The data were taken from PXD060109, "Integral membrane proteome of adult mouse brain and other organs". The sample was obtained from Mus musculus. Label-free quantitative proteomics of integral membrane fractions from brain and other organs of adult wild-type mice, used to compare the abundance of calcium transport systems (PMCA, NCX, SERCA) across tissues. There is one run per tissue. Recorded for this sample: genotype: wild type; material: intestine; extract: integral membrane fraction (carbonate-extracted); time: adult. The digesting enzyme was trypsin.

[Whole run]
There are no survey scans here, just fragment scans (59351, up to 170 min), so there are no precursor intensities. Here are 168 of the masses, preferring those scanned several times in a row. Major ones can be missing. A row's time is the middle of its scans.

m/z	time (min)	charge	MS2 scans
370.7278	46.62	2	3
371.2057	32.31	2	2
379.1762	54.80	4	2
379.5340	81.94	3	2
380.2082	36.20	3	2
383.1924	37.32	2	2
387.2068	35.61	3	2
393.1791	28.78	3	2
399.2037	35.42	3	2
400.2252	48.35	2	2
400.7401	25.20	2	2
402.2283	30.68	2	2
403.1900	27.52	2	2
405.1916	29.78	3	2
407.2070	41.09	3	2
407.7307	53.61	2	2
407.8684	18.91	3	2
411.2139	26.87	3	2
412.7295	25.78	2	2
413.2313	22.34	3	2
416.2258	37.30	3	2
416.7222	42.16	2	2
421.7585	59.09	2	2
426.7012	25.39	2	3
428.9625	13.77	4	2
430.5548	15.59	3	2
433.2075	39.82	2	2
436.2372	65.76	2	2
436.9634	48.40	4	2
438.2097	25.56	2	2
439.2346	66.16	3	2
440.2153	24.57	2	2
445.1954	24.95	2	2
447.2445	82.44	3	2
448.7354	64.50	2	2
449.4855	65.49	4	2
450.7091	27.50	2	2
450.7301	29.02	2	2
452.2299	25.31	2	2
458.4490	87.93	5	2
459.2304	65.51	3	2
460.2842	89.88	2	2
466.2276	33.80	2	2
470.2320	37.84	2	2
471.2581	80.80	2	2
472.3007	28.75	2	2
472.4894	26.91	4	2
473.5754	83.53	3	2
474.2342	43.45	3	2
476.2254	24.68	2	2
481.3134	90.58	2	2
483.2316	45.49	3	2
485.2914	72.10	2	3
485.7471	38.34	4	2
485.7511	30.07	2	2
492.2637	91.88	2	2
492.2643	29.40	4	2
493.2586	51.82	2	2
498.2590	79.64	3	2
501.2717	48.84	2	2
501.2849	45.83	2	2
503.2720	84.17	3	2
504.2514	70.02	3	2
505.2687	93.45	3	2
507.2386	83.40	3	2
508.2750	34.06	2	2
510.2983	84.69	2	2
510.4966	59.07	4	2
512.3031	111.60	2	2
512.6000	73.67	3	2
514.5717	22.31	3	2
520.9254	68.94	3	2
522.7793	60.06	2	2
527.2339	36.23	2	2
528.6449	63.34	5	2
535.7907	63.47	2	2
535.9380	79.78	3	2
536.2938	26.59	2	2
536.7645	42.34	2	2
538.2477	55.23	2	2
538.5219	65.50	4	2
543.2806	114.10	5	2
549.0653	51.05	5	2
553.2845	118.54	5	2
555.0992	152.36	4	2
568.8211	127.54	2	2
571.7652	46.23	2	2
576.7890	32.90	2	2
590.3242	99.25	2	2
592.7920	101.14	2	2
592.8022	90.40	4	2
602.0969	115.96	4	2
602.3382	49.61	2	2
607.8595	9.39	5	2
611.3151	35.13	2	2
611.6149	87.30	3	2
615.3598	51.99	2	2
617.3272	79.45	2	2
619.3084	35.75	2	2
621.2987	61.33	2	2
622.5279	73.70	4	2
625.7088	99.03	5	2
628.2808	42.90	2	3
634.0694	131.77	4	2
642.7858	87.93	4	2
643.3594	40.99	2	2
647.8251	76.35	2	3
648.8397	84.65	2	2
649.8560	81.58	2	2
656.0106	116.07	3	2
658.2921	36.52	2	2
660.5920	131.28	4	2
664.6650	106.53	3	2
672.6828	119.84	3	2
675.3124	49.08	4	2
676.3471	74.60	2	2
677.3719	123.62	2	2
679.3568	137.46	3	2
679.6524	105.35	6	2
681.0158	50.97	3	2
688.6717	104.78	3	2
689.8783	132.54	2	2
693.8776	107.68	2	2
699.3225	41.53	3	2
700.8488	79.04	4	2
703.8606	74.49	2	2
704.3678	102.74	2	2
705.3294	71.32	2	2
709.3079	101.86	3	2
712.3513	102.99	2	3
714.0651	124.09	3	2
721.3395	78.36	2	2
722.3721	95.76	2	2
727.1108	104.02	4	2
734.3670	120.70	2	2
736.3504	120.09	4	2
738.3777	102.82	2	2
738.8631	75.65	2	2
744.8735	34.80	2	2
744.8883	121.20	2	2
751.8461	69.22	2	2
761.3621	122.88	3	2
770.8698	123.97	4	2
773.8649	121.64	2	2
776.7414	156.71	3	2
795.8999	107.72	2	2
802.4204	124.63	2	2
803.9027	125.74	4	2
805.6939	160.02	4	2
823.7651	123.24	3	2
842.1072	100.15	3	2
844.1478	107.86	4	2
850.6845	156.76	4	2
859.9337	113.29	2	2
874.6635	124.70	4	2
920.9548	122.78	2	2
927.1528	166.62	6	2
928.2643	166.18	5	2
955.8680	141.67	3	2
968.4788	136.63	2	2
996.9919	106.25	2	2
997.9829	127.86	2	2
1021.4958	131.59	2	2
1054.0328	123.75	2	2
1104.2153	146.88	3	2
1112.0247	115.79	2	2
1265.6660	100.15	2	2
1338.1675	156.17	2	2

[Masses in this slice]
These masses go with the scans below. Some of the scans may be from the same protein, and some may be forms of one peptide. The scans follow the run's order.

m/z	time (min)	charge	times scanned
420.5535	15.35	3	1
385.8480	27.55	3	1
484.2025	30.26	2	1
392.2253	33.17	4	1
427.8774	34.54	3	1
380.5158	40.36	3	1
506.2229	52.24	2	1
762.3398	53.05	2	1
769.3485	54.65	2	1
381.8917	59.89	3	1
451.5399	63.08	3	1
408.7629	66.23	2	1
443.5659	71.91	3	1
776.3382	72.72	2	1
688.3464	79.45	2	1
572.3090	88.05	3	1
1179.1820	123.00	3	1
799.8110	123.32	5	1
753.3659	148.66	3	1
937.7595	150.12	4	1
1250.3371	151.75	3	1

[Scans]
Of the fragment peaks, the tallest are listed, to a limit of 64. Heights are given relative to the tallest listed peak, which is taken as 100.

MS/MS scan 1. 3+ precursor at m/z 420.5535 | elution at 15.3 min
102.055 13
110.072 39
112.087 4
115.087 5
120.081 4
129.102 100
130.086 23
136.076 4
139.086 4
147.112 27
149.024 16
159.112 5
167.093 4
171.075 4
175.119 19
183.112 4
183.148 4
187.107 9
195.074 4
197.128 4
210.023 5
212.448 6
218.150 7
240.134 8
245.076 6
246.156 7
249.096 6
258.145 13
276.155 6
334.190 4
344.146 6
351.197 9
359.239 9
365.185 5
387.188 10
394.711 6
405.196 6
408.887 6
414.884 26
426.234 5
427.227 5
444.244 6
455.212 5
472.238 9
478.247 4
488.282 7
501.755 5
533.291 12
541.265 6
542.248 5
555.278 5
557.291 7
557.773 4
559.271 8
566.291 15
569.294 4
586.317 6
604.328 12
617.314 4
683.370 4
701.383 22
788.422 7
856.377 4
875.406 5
Best candidate: KEDVSPAKEEK, 99%
Peak assignments:
* 102.055 = E immonium
* 129.102 = y(1)-18
* 130.086 = y(1)-17
* 147.112 = y(1)
* 159.112 = int VS-28
* 187.107 = int VS
* 240.134 = b(2)-18
* 245.076 = int ED
* 258.145 = b(2)
* 276.155 = y(2)
* 344.146 = int EDV
* 351.197 = y(6)(2+)
* 387.188 = y(3)-18
* 394.711 = y(7)(2+)
* 405.196 = y(3)
* 414.884 = p-17(3+)
* 426.234 = int PAKE
* 444.244 = y(8)(2+)
* 455.212 = b(4)-17
* 472.238 = b(4)
* 501.755 = y(9)(2+)
* 533.291 = y(4)
* 541.265 = b(5)-18
* 542.248 = b(5)-17
* 555.278 = int PAKEE
* 557.773 = y(10)-17(2+)
* 559.271 = b(5)
* 586.317 = y(5)-18
* 604.328 = y(5)
* 683.370 = y(6)-18
* 701.383 = y(6)
* 788.422 = y(7)

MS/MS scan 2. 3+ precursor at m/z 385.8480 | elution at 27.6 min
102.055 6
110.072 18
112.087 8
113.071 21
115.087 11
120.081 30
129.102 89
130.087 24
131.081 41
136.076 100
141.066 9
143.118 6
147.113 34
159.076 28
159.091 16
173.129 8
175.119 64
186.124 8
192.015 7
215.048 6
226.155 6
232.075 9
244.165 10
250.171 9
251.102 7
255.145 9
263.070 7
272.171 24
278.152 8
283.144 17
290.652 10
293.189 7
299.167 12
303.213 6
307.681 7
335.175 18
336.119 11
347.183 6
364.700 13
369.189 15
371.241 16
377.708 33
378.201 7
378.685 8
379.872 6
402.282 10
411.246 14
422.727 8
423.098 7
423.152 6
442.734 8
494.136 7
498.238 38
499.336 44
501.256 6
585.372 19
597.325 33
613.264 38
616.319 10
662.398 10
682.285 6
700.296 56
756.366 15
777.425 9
Best candidate: AC(cam)M(ox)DYPVRK, 99%
Peak assignments:
* 112.087 = R-17 immonium
* 129.102 = y(1)-18
* 130.087 = y(1)-17
* 136.076 = Y immonium
* 147.113 = y(1)
* 232.075 = b(2)
* 250.171 = y(4)(2+)
* 303.213 = y(2)
* 402.282 = y(3)
* 423.098 = int C(cam)M(ox)D
* 494.136 = b(4)
* 499.336 = y(4)
* 662.398 = y(5)
* 777.425 = y(6)
Looks chimeric with: ASDYGMK [z=2] - b(2) 159.076, y(2) 278.152, y(3) 335.175, y(4) 498.238, y(5) 613.264, y(6) 700.296

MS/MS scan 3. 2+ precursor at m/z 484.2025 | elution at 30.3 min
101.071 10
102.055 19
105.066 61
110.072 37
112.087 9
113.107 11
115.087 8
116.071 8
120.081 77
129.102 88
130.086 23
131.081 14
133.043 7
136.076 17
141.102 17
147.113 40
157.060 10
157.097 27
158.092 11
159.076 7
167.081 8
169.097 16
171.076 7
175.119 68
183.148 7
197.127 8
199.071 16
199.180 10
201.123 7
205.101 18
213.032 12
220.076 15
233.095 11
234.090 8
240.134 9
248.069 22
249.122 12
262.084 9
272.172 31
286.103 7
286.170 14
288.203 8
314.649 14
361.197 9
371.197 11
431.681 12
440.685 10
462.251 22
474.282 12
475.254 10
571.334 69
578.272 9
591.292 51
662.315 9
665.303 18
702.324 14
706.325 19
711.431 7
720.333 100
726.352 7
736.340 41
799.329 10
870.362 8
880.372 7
Best candidate: SC(cam)EEC(pam)LR, 90%
Peak assignments:
* 102.055 = E immonium
* 112.087 = R-17 immonium
* 133.043 = C(cam) immonium
* 158.092 = y(1)-17
* 175.119 = y(1)
* 220.076 = a(2)
* 248.069 = b(2)
* 288.203 = y(2)
* 431.681 = y(6)-18(2+)
* 440.685 = y(6)(2+)
* 462.251 = y(3)
* 591.292 = y(4)
* 702.324 = y(5)-18
* 720.333 = y(5)
* 880.372 = y(6)

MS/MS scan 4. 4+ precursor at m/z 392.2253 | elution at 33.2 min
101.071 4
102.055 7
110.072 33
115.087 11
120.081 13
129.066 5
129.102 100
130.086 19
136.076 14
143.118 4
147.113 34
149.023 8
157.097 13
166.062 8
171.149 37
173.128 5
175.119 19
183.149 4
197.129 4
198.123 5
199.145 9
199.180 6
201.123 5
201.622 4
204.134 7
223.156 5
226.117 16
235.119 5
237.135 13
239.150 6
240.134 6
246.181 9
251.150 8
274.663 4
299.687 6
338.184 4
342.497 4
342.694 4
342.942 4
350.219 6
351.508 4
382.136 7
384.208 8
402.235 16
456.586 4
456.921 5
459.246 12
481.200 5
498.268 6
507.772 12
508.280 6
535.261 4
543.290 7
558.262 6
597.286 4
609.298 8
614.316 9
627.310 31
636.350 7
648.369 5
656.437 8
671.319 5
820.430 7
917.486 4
Best candidate: VVPQKPPPSPHPTGK, 99%
Peak assignments:
* 101.071 = Q immonium
* 110.072 = H immonium
* 129.102 = y(1)-18
* 130.086 = y(1)-17
* 147.113 = y(1)
* 171.149 = a(2)
* 199.145 = b(2)
* 201.622 = y(4)(2+)
* 204.134 = y(2)
* 342.694 = y(13)(4+)
* 342.942 = y(13)(4+) isotope
* 402.235 = y(4)
* 456.586 = y(13)(3+)
* 456.921 = y(13)(3+) isotope
* 459.246 = y(9)(2+)
* 507.772 = y(10)(2+)
* 636.350 = y(6)
* 820.430 = y(8)
* 917.486 = y(9)

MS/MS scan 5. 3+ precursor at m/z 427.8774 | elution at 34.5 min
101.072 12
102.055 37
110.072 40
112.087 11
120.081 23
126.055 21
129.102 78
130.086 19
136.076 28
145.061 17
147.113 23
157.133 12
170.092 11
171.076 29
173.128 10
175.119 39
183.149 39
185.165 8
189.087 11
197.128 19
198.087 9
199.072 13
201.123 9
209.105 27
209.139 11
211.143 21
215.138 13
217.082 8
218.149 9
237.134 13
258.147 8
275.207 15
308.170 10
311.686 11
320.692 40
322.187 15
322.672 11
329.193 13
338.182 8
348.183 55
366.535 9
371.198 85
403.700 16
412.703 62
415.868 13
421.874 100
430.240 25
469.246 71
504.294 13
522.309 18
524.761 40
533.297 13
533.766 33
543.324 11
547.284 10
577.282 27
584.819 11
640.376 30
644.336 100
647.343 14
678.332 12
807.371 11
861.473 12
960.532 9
Best candidate: QSELESNYRR, 99%
Peak assignments:
* 101.072 = a(1)
* 102.055 = E immonium
* 112.087 = R-17 immonium
* 136.076 = Y immonium
* 175.119 = y(1)
* 198.087 = b(2)-18
* 199.072 = b(2)-17
* 348.183 = y(5)(2+)
* 403.700 = y(6)-18(2+)
* 412.703 = y(6)(2+)
* 421.874 = p-18(3+)
* 469.246 = y(7)(2+)
* 524.761 = y(8)-18(2+)
* 533.766 = y(8)(2+)
* 577.282 = y(9)(2+)
* 678.332 = y(5)-17
* 807.371 = y(6)-17
Looks chimeric with: IAHVTLNEEKK [z=3] - y(1) 147.113, y(2) 275.207, b(3) 322.187, y(4) 533.297, y(7) 861.473, y(8) 960.532

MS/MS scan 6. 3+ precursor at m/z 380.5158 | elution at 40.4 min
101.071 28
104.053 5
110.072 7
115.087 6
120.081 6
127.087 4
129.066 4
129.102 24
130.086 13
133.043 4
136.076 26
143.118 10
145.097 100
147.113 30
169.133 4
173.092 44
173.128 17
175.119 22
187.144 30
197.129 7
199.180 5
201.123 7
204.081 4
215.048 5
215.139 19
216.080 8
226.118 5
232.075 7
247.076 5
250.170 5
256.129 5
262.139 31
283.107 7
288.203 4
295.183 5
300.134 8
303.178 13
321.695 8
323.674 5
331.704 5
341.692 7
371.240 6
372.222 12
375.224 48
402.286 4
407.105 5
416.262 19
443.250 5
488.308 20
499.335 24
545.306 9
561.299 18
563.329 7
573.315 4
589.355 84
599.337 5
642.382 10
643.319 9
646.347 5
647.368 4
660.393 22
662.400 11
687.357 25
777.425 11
Compared with scan 2, the neutral mass is about 16.00 Da lighter. Recurring here: scan 2's b(2), y(1), y(3), y(4), y(4)(2+), y(5) and y(6).
Best candidate: AC(cam)MDYPVRK, 99%
Peak assignments:
* 104.053 = M immonium
* 129.102 = y(1)-18
* 130.086 = y(1)-17
* 133.043 = C(cam) immonium
* 136.076 = Y immonium
* 147.113 = y(1)
* 204.081 = a(2)
* 232.075 = b(2)
* 250.170 = y(4)(2+)
* 331.704 = y(5)(2+)
* 402.286 = y(3)
* 499.335 = y(4)
* 662.400 = y(5)
* 777.425 = y(6)

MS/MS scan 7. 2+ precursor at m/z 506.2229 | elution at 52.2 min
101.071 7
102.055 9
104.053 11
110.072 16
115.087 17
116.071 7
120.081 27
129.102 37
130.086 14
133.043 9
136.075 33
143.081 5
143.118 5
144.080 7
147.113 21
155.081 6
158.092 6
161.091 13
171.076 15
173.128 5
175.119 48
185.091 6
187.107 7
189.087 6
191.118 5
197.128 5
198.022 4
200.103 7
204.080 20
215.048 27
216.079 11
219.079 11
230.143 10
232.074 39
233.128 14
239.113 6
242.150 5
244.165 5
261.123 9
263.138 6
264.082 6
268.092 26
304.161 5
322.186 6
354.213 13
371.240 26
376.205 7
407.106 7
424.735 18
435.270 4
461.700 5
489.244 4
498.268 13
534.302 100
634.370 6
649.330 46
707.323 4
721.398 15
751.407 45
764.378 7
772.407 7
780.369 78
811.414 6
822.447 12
Relative to scan 6, the neutral mass is about 128.09 Da lighter. The peaks in common include that scan's b(2). Moved by the same mass: scan 6's y(4) to 371.240 (y(3) here), y(5) to 534.302 (y(4) here), y(6) to 649.330 (y(5) here).
Best candidate: AC(cam)MDYPVR, 99%
Peak assignments:
* 104.053 = M immonium
* 133.043 = C(cam) immonium
* 136.075 = Y immonium
* 158.092 = y(1)-17
* 175.119 = y(1)
* 197.128 = int PV
* 204.080 = a(2)
* 232.074 = b(2)
* 233.128 = int YP-28
* 261.123 = int YP
* 354.213 = y(3)-17
* 371.240 = y(3)
* 407.106 = int C(cam)MD
* 461.700 = y(7)-18(2+)
* 534.302 = y(4)
* 649.330 = y(5)
* 780.369 = y(6)

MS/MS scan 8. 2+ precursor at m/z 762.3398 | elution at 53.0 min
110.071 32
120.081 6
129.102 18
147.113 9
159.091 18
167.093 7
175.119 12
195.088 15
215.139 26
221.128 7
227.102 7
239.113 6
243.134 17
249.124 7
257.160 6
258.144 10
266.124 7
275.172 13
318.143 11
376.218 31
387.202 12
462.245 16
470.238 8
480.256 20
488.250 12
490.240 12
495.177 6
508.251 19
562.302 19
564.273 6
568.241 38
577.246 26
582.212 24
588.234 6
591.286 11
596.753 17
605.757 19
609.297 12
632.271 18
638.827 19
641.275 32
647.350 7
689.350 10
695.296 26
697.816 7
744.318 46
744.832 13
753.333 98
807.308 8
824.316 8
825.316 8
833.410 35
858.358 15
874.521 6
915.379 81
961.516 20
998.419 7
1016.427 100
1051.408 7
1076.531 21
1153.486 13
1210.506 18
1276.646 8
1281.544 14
Best candidate: ELAGHTGYLSC(cam)C(cam)R, 99%
Peak assignments:
* 110.071 = H immonium
* 167.093 = int GH-28
* 175.119 = y(1)
* 195.088 = int GH
* 215.139 = a(2)
* 239.113 = int HT
* 243.134 = b(2)
* 266.124 = int AGH
* 480.256 = a(5)
* 490.240 = b(5)-18
* 495.177 = y(3)
* 508.251 = b(5)
* 568.241 = y(9)-18(2+)
* 577.246 = y(9)(2+)
* 582.212 = y(4)
* 591.286 = b(6)-18
* 596.753 = y(10)-18(2+)
* 605.757 = y(10)(2+)
* 609.297 = b(6)
* 632.271 = y(11)-18(2+)
* 641.275 = y(11)(2+)
* 695.296 = y(5)
* 697.816 = y(12)(2+)
* 753.333 = p-18(2+)
* 858.358 = y(6)
* 915.379 = y(7)
* 998.419 = y(8)-18
* 1016.427 = y(8)
* 1153.486 = y(9)
* 1210.506 = y(10)
* 1281.544 = y(11)
Looks chimeric with: FTSLDKGENGTLSR [z=2] - b(2) 249.124, y(6) 647.350, y(8) 833.410, y(10) 1076.531, y(12) 1276.646

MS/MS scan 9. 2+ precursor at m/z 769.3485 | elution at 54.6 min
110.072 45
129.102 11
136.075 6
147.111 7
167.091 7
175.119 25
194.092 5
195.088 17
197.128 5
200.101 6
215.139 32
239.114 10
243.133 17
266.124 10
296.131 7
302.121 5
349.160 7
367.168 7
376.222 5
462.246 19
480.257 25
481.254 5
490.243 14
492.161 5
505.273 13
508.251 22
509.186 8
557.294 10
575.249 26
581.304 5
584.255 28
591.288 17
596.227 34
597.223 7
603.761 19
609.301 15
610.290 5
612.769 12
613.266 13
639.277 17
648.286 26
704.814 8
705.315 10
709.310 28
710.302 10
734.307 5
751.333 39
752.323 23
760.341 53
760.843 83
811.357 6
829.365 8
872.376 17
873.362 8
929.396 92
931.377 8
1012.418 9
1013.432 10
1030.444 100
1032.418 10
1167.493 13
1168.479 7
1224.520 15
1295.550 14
Against scan 8, this peptide measures about 14.02 Da heavier. The peaks in common include scan 8's b(2), b(5), b(6) and y(1). Moved by the same mass: that scan's y(4) to 596.227, y(5) to 709.310, y(6) to 872.376, y(7) to 929.396, y(8) to 1030.444.
Best candidate: ELAGHTGYLSC(cam)C(pam)R, 90%
Peak assignments:
* 110.072 = H immonium
* 136.075 = Y immonium
* 167.091 = int GH-28
* 175.119 = y(1)
* 195.088 = int GH
* 215.139 = a(2)
* 239.114 = int HT
* 243.133 = b(2)
* 266.124 = int AGH
* 349.160 = y(2)
* 480.257 = a(5)
* 490.243 = b(5)-18
* 492.161 = y(3)-17
* 508.251 = b(5)
* 575.249 = y(9)-18(2+)
* 581.304 = a(6)
* 584.255 = y(9)(2+)
* 591.288 = b(6)-18
* 596.227 = y(4)
* 603.761 = y(10)-18(2+)
* 609.301 = b(6)
* 612.769 = y(10)(2+)
* 613.266 = y(10)(2+) isotope
* 639.277 = y(11)-18(2+)
* 648.286 = y(11)(2+)
* 709.310 = y(5)
* 760.341 = p-18(2+)
* 760.843 = p-17(2+)
* 872.376 = y(6)
* 929.396 = y(7)
* 1012.418 = y(8)-18
* 1013.432 = y(8)-17
* 1030.444 = y(8)
* 1167.493 = y(9)
* 1224.520 = y(10)
* 1295.550 = y(11)

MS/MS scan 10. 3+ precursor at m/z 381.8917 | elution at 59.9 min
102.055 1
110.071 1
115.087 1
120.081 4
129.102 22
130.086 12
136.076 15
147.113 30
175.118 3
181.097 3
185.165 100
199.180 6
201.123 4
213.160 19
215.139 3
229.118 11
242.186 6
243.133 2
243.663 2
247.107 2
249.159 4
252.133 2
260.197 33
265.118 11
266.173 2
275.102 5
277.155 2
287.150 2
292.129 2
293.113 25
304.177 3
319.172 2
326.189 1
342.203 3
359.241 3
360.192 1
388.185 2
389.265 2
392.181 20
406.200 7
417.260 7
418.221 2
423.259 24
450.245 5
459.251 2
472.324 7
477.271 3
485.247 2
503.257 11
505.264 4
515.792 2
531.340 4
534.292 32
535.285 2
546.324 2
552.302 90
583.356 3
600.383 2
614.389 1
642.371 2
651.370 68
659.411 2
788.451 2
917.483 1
Best candidate: LIEELKAAEK, 90%
Peak assignments:
* 102.055 = E immonium
* 129.102 = y(1)-18
* 130.086 = y(1)-17
* 147.113 = y(1)
* 199.180 = a(2)
* 450.245 = y(8)-18(2+)
* 459.251 = y(8)(2+)
* 515.792 = y(9)(2+)
* 546.324 = y(5)
* 659.411 = y(6)
* 788.451 = y(7)
Looks chimeric with: FRLPQPSSGR [z=3] - y(1) 175.118, b(2) 304.177, y(3) 319.172, b(3) 417.260, y(5) 503.257, b(5) 642.371

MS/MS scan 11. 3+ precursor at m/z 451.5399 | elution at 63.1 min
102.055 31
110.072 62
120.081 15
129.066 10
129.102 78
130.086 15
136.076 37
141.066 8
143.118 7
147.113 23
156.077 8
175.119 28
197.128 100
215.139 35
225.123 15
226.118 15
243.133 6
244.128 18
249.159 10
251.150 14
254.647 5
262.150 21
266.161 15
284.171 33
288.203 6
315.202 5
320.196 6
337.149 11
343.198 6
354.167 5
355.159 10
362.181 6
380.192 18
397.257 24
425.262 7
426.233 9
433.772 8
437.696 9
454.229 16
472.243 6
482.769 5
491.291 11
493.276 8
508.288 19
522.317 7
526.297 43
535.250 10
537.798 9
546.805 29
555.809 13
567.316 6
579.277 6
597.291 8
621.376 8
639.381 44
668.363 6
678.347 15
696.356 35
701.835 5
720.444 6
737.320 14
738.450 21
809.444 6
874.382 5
Best candidate: IYAMHW(ox)GTDSR, 70%; alternatively something unlisted, 30%
Peak assignments:
* 110.072 = H immonium
* 136.076 = Y immonium
* 175.119 = y(1)
* 249.159 = a(2)
* 262.150 = y(2)
* 320.196 = a(3)
* 437.696 = y(7)(2+)
* 535.250 = y(5)
* 737.320 = y(6)
* 874.382 = y(7)

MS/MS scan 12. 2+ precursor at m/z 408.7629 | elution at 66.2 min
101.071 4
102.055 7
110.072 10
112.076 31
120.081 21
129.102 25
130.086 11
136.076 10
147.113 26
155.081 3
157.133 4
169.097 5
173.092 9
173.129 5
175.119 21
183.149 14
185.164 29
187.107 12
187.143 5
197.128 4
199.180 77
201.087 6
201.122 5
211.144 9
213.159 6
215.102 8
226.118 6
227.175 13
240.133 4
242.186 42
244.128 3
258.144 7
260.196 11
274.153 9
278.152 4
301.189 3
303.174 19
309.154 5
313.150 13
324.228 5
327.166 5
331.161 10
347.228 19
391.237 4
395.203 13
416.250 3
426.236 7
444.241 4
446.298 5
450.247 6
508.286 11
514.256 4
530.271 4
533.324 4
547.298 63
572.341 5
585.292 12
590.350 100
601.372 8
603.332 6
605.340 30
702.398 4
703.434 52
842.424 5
Best candidate: ILGSVSLK, 99%
Peak assignments:
* 129.102 = y(1)-18
* 130.086 = y(1)-17
* 147.113 = y(1)
* 199.180 = a(2)
* 226.118 = int GSV-18
* 227.175 = b(2)
* 240.133 = int LGS-18
* 242.186 = y(2)-18
* 244.128 = int GSV
* 258.144 = int LGS
* 260.196 = y(2)
* 331.161 = int GSVS
* 347.228 = y(3)
* 446.298 = y(4)
* 533.324 = y(5)
* 572.341 = y(6)-18
* 590.350 = y(6)
* 703.434 = y(7)

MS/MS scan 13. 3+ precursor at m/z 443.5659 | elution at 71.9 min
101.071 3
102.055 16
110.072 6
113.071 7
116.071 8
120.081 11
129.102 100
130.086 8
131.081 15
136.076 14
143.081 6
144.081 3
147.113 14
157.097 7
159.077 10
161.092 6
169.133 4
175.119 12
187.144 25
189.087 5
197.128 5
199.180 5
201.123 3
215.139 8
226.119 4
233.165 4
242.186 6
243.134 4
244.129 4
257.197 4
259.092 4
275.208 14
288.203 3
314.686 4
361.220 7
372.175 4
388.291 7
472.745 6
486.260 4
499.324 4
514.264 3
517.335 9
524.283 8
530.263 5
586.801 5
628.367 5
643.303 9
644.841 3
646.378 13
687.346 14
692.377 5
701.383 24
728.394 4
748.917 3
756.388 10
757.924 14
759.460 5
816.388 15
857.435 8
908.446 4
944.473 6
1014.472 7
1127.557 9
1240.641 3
Best candidate: GVLDKEYYSVR, 99%
Peak assignments:
* 102.055 = E immonium
* 129.102 = a(2)
* 136.076 = Y immonium
* 157.097 = b(2)
* 175.119 = y(1)
* 242.186 = a(3)
* 361.220 = y(3)
* 472.745 = y(7)(2+)
* 524.283 = y(4)
* 530.263 = y(8)(2+)
* 586.801 = y(9)(2+)
* 687.346 = y(5)
* 816.388 = y(6)
Looks chimeric with: ASTLLRDEELEEIKK [z=4] - y(1) 147.113, b(2) 159.077, y(2) 275.208, y(3) 388.291, y(4) 517.335, y(5) 646.378, y(6) 759.460

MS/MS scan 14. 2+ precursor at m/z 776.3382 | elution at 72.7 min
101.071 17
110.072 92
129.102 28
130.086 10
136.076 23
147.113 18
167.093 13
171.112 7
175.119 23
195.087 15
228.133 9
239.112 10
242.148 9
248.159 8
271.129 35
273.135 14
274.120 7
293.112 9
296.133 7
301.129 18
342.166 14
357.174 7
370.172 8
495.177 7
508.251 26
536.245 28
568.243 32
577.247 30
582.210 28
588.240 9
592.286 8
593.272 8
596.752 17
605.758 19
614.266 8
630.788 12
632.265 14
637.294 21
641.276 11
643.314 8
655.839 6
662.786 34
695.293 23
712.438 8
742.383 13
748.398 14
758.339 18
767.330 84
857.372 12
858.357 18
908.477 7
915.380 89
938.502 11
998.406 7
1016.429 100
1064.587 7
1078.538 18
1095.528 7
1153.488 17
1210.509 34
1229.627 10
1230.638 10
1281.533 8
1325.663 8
Compared with scan 8, the neutral mass is about 28.00 Da heavier. Shared peaks include that scan's y(6), y(7), y(8), y(9), y(9)(2+), y(10), y(10)(2+) and y(11)(2+). Shifted by that mass: scan 8's b(2) to 271.129, b(5) to 536.245, b(6) to 637.294.
Best candidate: (fo)-ELAGHTGYLSC(cam)C(cam)R, 90%
Peak assignments:
* 110.072 = H immonium
* 136.076 = Y immonium
* 167.093 = int GH-28
* 175.119 = y(1)
* 195.087 = int GH
* 239.112 = int HT
* 242.148 = int LAG
* 271.129 = b(2)
* 296.133 = int GHT
* 342.166 = b(3)
* 495.177 = y(3)
* 508.251 = a(5)
* 536.245 = b(5)
* 568.243 = y(9)-18(2+)
* 577.247 = y(9)(2+)
* 582.210 = y(4)
* 596.752 = y(10)-18(2+)
* 605.758 = y(10)(2+)
* 632.265 = y(11)-18(2+)
* 637.294 = b(6)
* 641.276 = y(11)(2+)
* 695.293 = y(5)
* 767.330 = p-18(2+)
* 857.372 = b(8)
* 858.357 = y(6)
* 915.380 = y(7)
* 1016.429 = y(8)
* 1153.488 = y(9)
* 1210.509 = y(10)

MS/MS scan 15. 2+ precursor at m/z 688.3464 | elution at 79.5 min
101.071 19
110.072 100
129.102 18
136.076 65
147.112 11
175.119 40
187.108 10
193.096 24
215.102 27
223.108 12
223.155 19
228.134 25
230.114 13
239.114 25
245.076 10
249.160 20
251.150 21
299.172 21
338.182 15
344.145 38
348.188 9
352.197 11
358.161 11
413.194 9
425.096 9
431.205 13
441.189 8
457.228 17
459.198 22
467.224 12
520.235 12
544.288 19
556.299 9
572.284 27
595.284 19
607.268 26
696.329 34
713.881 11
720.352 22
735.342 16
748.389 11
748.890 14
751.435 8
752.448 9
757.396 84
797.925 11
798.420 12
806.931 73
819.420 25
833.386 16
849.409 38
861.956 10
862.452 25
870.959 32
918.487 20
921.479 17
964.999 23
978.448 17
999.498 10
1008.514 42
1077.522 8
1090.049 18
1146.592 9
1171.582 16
Best candidate: LNAVEPEIGDYR, 99%
Peak assignments:
* 136.076 = Y immonium
* 175.119 = y(1)
* 228.134 = b(2)
* 299.172 = b(3)
* 338.182 = y(2)
* 849.409 = y(7)
* 978.448 = y(8)
* 1077.522 = y(9)
Looks chimeric with: VDEIVVLSGDNSK [z=2] - y(1) 147.112, b(2) 215.102, b(3) 344.145, y(3) 348.188, b(4) 457.228, y(5) 520.235, b(5) 556.299, y(6) 607.268, y(7) 720.352, y(8) 819.420, y(9) 918.487

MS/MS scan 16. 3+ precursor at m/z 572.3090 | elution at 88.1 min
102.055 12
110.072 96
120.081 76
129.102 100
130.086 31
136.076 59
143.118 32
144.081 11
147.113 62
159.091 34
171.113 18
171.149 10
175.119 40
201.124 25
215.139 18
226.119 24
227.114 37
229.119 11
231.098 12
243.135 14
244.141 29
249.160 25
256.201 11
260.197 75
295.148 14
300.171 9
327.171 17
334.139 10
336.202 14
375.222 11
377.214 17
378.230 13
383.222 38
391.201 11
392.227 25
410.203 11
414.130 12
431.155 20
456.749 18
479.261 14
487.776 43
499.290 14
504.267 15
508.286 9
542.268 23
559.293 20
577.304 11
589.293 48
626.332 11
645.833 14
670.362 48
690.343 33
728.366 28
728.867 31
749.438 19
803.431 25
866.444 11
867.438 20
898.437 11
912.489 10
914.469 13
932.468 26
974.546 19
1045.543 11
Best candidate: SRPSNKLEIWEDLK, 99%
Peak assignments:
* 102.055 = E immonium
* 129.102 = y(1)-18
* 130.086 = y(1)-17
* 147.113 = y(1)
* 159.091 = W immonium
* 227.114 = b(2)-17
* 244.141 = b(2)
* 260.197 = y(2)
* 327.171 = b(6)-17(2+)
* 375.222 = y(3)
* 383.222 = b(7)-18(2+)
* 392.227 = b(7)(2+)
* 431.155 = int WED
* 456.749 = b(8)(2+)
* 504.267 = y(4)
* 542.268 = b(5)
* 670.362 = b(6)
* 690.343 = y(5)
* 728.366 = b(12)(2+)
* 728.867 = b(12)(2+) isotope
* 803.431 = y(6)
* 912.489 = b(8)
* 914.469 = y(7)-18
* 932.468 = y(7)

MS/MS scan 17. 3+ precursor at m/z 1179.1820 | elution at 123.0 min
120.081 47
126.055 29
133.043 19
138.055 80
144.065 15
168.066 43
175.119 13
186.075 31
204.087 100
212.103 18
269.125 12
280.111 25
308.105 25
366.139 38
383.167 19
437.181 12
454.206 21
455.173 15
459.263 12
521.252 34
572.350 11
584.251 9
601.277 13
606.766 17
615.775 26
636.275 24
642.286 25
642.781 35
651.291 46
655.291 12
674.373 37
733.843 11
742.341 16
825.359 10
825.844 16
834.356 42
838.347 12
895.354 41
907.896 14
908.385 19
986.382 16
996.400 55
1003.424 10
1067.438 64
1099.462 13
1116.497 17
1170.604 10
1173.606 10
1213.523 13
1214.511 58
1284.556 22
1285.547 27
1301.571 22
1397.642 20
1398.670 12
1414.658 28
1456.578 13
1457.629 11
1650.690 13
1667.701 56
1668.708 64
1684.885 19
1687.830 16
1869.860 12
Best candidate: QTFTGHESDINAIC(cam)FFPNGNAFATGSDDATC(pam)R, 70%; alternatively something unlisted, 30%
Peak assignments:
* 120.081 = F immonium
* 133.043 = C(cam) immonium
* 175.119 = y(1)
* 212.103 = b(2)-18
* 269.125 = int PNG
* 280.111 = int C(cam)F-28
* 308.105 = int C(cam)F
* 383.167 = int PNGN
* 454.206 = int PNGNA
* 455.173 = int C(cam)FF
* 521.252 = y(4)
* 606.766 = b(11)-18(2+)
* 615.775 = b(11)(2+)
* 636.275 = y(5)
* 642.286 = b(12)-18(2+)
* 642.781 = b(12)-17(2+)
* 651.291 = b(12)(2+)
* 655.291 = b(6)-17
* 825.359 = y(16)-18(2+)
* 825.844 = y(16)-17(2+)
* 834.356 = y(16)(2+)
* 838.347 = y(7)
* 895.354 = y(8)
* 907.896 = y(17)(2+)
* 986.382 = b(9)-17
* 996.400 = y(9)
* 1003.424 = b(9)
* 1067.438 = y(10)
* 1099.462 = b(10)-17
* 1116.497 = b(10)
* 1213.523 = b(11)-17
* 1214.511 = y(11)
* 1284.556 = b(12)-17
* 1285.547 = y(12)
* 1301.571 = b(12)
* 1397.642 = b(13)-17
* 1414.658 = b(13)
* 1650.690 = y(16)-17
* 1667.701 = y(16)
* 1668.708 = y(16) isotope

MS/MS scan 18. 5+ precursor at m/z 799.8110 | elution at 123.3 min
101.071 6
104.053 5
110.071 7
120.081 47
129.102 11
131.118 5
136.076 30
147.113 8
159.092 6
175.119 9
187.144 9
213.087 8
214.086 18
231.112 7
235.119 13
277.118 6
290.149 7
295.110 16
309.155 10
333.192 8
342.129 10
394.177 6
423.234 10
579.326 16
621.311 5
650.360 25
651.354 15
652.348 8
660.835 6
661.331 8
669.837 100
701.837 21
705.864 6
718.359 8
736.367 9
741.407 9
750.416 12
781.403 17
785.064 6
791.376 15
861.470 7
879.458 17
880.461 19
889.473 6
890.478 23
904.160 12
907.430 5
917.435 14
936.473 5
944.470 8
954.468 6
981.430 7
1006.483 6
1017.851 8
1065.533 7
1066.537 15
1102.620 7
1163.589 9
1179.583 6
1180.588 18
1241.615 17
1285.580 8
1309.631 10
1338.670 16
Best candidate: LC(cam)PHPLLRPPASAAPQAILC(cam)HPALQPDEYMAYLQR, 90%
Peak assignments:
* 101.071 = Q immonium
* 104.053 = M immonium
* 110.071 = H immonium
* 136.076 = Y immonium
* 175.119 = y(1)
* 342.129 = int PDE
* 579.326 = y(4)
* 650.360 = y(5)
* 718.359 = b(6)
* 741.407 = b(14)(2+)
* 781.403 = y(6)
* 861.470 = b(24)(3+)
* 880.461 = b(17)-18(2+)
* 889.473 = b(17)(2+)
* 904.160 = b(25)(3+)
* 907.430 = y(15)-18(2+)
* 944.470 = y(7)
* 1017.851 = b(28)(3+)
* 1285.580 = y(10)

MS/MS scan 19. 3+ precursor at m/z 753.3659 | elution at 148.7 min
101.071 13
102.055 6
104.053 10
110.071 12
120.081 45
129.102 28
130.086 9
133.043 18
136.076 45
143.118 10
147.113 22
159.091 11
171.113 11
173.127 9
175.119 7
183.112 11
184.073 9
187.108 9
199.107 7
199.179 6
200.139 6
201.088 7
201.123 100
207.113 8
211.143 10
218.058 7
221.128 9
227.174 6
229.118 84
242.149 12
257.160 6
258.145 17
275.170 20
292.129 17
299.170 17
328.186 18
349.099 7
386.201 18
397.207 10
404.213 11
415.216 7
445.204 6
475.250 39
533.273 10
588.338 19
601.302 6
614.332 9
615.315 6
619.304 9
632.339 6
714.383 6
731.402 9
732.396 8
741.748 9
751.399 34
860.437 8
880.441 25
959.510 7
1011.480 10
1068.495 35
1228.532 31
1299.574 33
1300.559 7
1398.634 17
Best candidate: DLVSFGLQVAC(cam)GMEYLAEQK, 99%
Peak assignments:
* 101.071 = Q immonium
* 102.055 = E immonium
* 104.053 = M immonium
* 120.081 = F immonium
* 129.102 = y(1)-18
* 130.086 = y(1)-17
* 133.043 = C(cam) immonium
* 136.076 = Y immonium
* 143.118 = int GL-28
* 147.113 = y(1)
* 171.113 = int GL
* 187.108 = int VS
* 201.088 = int AE
* 201.123 = a(2)
* 218.058 = int C(cam)G
* 229.118 = b(2)
* 242.149 = int LQ
* 257.160 = y(2)-18
* 258.145 = y(2)-17
* 275.170 = y(2)
* 292.129 = int SFG
* 299.170 = int GLQ
* 328.186 = b(3)
* 349.099 = int C(cam)GM
* 386.201 = y(3)-18
* 397.207 = b(4)-18
* 404.213 = y(3)
* 415.216 = b(4)
* 475.250 = y(4)
* 588.338 = y(5)
* 601.302 = b(6)-18
* 619.304 = b(6)
* 714.383 = b(7)-18
* 732.396 = b(7)
* 751.399 = y(6)
* 880.441 = y(7)
* 959.510 = b(9)
* 1011.480 = y(8)
* 1068.495 = y(9)
* 1228.532 = y(10)
* 1299.574 = y(11)
* 1398.634 = y(12)

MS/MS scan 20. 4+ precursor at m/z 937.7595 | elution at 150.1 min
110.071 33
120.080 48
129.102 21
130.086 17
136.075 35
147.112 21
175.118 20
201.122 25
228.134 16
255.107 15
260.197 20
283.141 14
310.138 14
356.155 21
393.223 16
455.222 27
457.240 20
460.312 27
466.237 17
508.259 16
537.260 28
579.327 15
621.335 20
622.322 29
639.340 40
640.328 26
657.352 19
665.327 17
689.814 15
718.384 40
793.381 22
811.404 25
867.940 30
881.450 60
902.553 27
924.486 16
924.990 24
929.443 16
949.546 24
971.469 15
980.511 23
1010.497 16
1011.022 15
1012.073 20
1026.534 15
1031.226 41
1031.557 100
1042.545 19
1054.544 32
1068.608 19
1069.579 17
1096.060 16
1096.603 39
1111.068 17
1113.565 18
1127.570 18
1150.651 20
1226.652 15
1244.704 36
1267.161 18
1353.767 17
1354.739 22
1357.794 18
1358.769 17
Best candidate: NGTTVLAPPDVQQQYLSSIQHLLGDGLTELVTVIK, 90%
Peak assignments:
* 110.071 = H immonium
* 129.102 = y(1)-18
* 130.086 = y(1)-17
* 136.075 = Y immonium
* 147.112 = y(1)
* 255.107 = b(3)-18
* 260.197 = y(2)
* 310.138 = int PPD
* 356.155 = b(4)-18
* 455.222 = b(5)-18
* 460.312 = y(4)
* 466.237 = int SIQH
* 639.340 = b(7)-18
* 640.328 = b(7)-17
* 657.352 = b(7)
* 665.327 = int PPDVQQ
* 902.553 = y(8)
* 1012.073 = y(19)(2+)
* 1031.226 = y(28)(3+)
* 1031.557 = y(28)(3+) isotope
* 1068.608 = y(20)(2+)
* 1244.704 = y(12)
* 1357.794 = y(13)

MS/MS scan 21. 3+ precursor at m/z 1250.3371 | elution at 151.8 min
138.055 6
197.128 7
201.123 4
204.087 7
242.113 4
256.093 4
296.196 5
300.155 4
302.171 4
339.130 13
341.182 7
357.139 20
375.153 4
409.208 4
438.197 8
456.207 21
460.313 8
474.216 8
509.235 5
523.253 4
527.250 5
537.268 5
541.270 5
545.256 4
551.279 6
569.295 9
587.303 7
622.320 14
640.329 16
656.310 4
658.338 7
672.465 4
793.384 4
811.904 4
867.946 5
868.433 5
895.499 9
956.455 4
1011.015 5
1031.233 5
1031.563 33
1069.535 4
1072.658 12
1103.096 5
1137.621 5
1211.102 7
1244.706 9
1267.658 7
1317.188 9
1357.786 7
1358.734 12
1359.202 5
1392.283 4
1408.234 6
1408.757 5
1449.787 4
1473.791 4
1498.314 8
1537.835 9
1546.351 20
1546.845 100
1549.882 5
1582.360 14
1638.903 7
Relative to scan 20, this peptide measures about 0.98 Da heavier. Recurring here: scan 20's y(4), y(12) and y(13). Moved by the same mass: that scan's b(7) to 658.338.
Best candidate: N(deam)GTTVLAPPDVQQQYLSSIQHLLGDGLTELVTVIK, 90%
Peak assignments:
* 256.093 = b(3)-18
* 302.171 = int TTV
* 357.139 = b(4)-18
* 375.153 = b(4)
* 409.208 = int PPDV
* 456.207 = b(5)-18
* 460.313 = y(4)
* 474.216 = b(5)
* 537.268 = int PPDVQ
* 569.295 = b(6)-18
* 587.303 = b(6)
* 640.329 = b(7)-18
* 658.338 = b(7)
* 672.465 = y(6)
* 1072.658 = y(10)
* 1244.706 = y(12)
* 1357.786 = y(13)
* 1537.835 = y(28)-17(2+)
* 1546.351 = y(28)(2+)

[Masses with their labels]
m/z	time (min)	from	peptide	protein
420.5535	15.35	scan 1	KEDVSPAKEEK	Os9
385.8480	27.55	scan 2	AC(cam)M(ox)DYPVRK	Pttg1ip
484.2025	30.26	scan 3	SC(cam)EEC(pam)LR	Pttg1ip
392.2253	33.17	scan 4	VVPQKPPPSPHPTGK	a variant or close relative of Os9
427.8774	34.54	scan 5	QSELESNYRR	Os9
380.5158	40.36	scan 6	AC(cam)MDYPVRK	Pttg1ip
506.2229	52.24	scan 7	AC(cam)MDYPVR	Pttg1ip
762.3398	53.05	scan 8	ELAGHTGYLSC(cam)C(cam)R	Gnb1
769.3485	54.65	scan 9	ELAGHTGYLSC(cam)C(pam)R	Gnb1
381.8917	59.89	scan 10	LIEELKAAEK	Os9
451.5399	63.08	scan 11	IYAMHW(ox)GTDSR (uncertain)	Gnb1 (or a close relative), if the peptide is right
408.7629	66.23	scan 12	ILGSVSLK	Pex3
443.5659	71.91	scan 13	GVLDKEYYSVR	Mst1r
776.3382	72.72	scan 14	(fo)-ELAGHTGYLSC(cam)C(cam)R	Gnb1
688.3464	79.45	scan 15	LNAVEPEIGDYR	Mst1r
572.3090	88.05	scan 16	SRPSNKLEIWEDLK	Pex3
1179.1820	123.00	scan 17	QTFTGHESDINAIC(cam)FFPNGNAFATGSDDATC(pam)R (uncertain)	Gnb1, if the peptide is right
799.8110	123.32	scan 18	LC(cam)PHPLLRPPASAAPQAILC(cam)HPALQPDEYMAYLQR	Os9
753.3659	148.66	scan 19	DLVSFGLQVAC(cam)GMEYLAEQK	Mst1r
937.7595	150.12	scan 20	NGTTVLAPPDVQQQYLSSIQHLLGDGLTELVTVIK	Pex3
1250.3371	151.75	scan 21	N(deam)GTTVLAPPDVQQQYLSSIQHLLGDGLTELVTVIK	Pex3

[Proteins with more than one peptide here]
- Scans 1, 4, 5, 10 and 18: 5 peptides of Protein OS-9 (Os9, Q8K2C7) or of its close relatives.
- Scans 2, 3, 6 and 7: 3 peptides of Pituitary tumor-transforming gene 1 protein-interacting protein (Pttg1ip, Q8R143). These scans cover residues 44-50 and 62-70 of its 174 residues.
- Scans 12, 16, 20 and 21: 3 peptides of Peroxisomal biogenesis factor 3 (Pex3, Q9QXY9). These scans cover residues 95-108, 150-184 and 190-197 of its 372 residues.
- Scans 13, 15 and 19: 3 peptides of Macrophage-stimulating protein receptor (Mst1r, Q62190). These scans cover residues 284-295, 1161-1180 and 1209-1219 of its 1378 residues.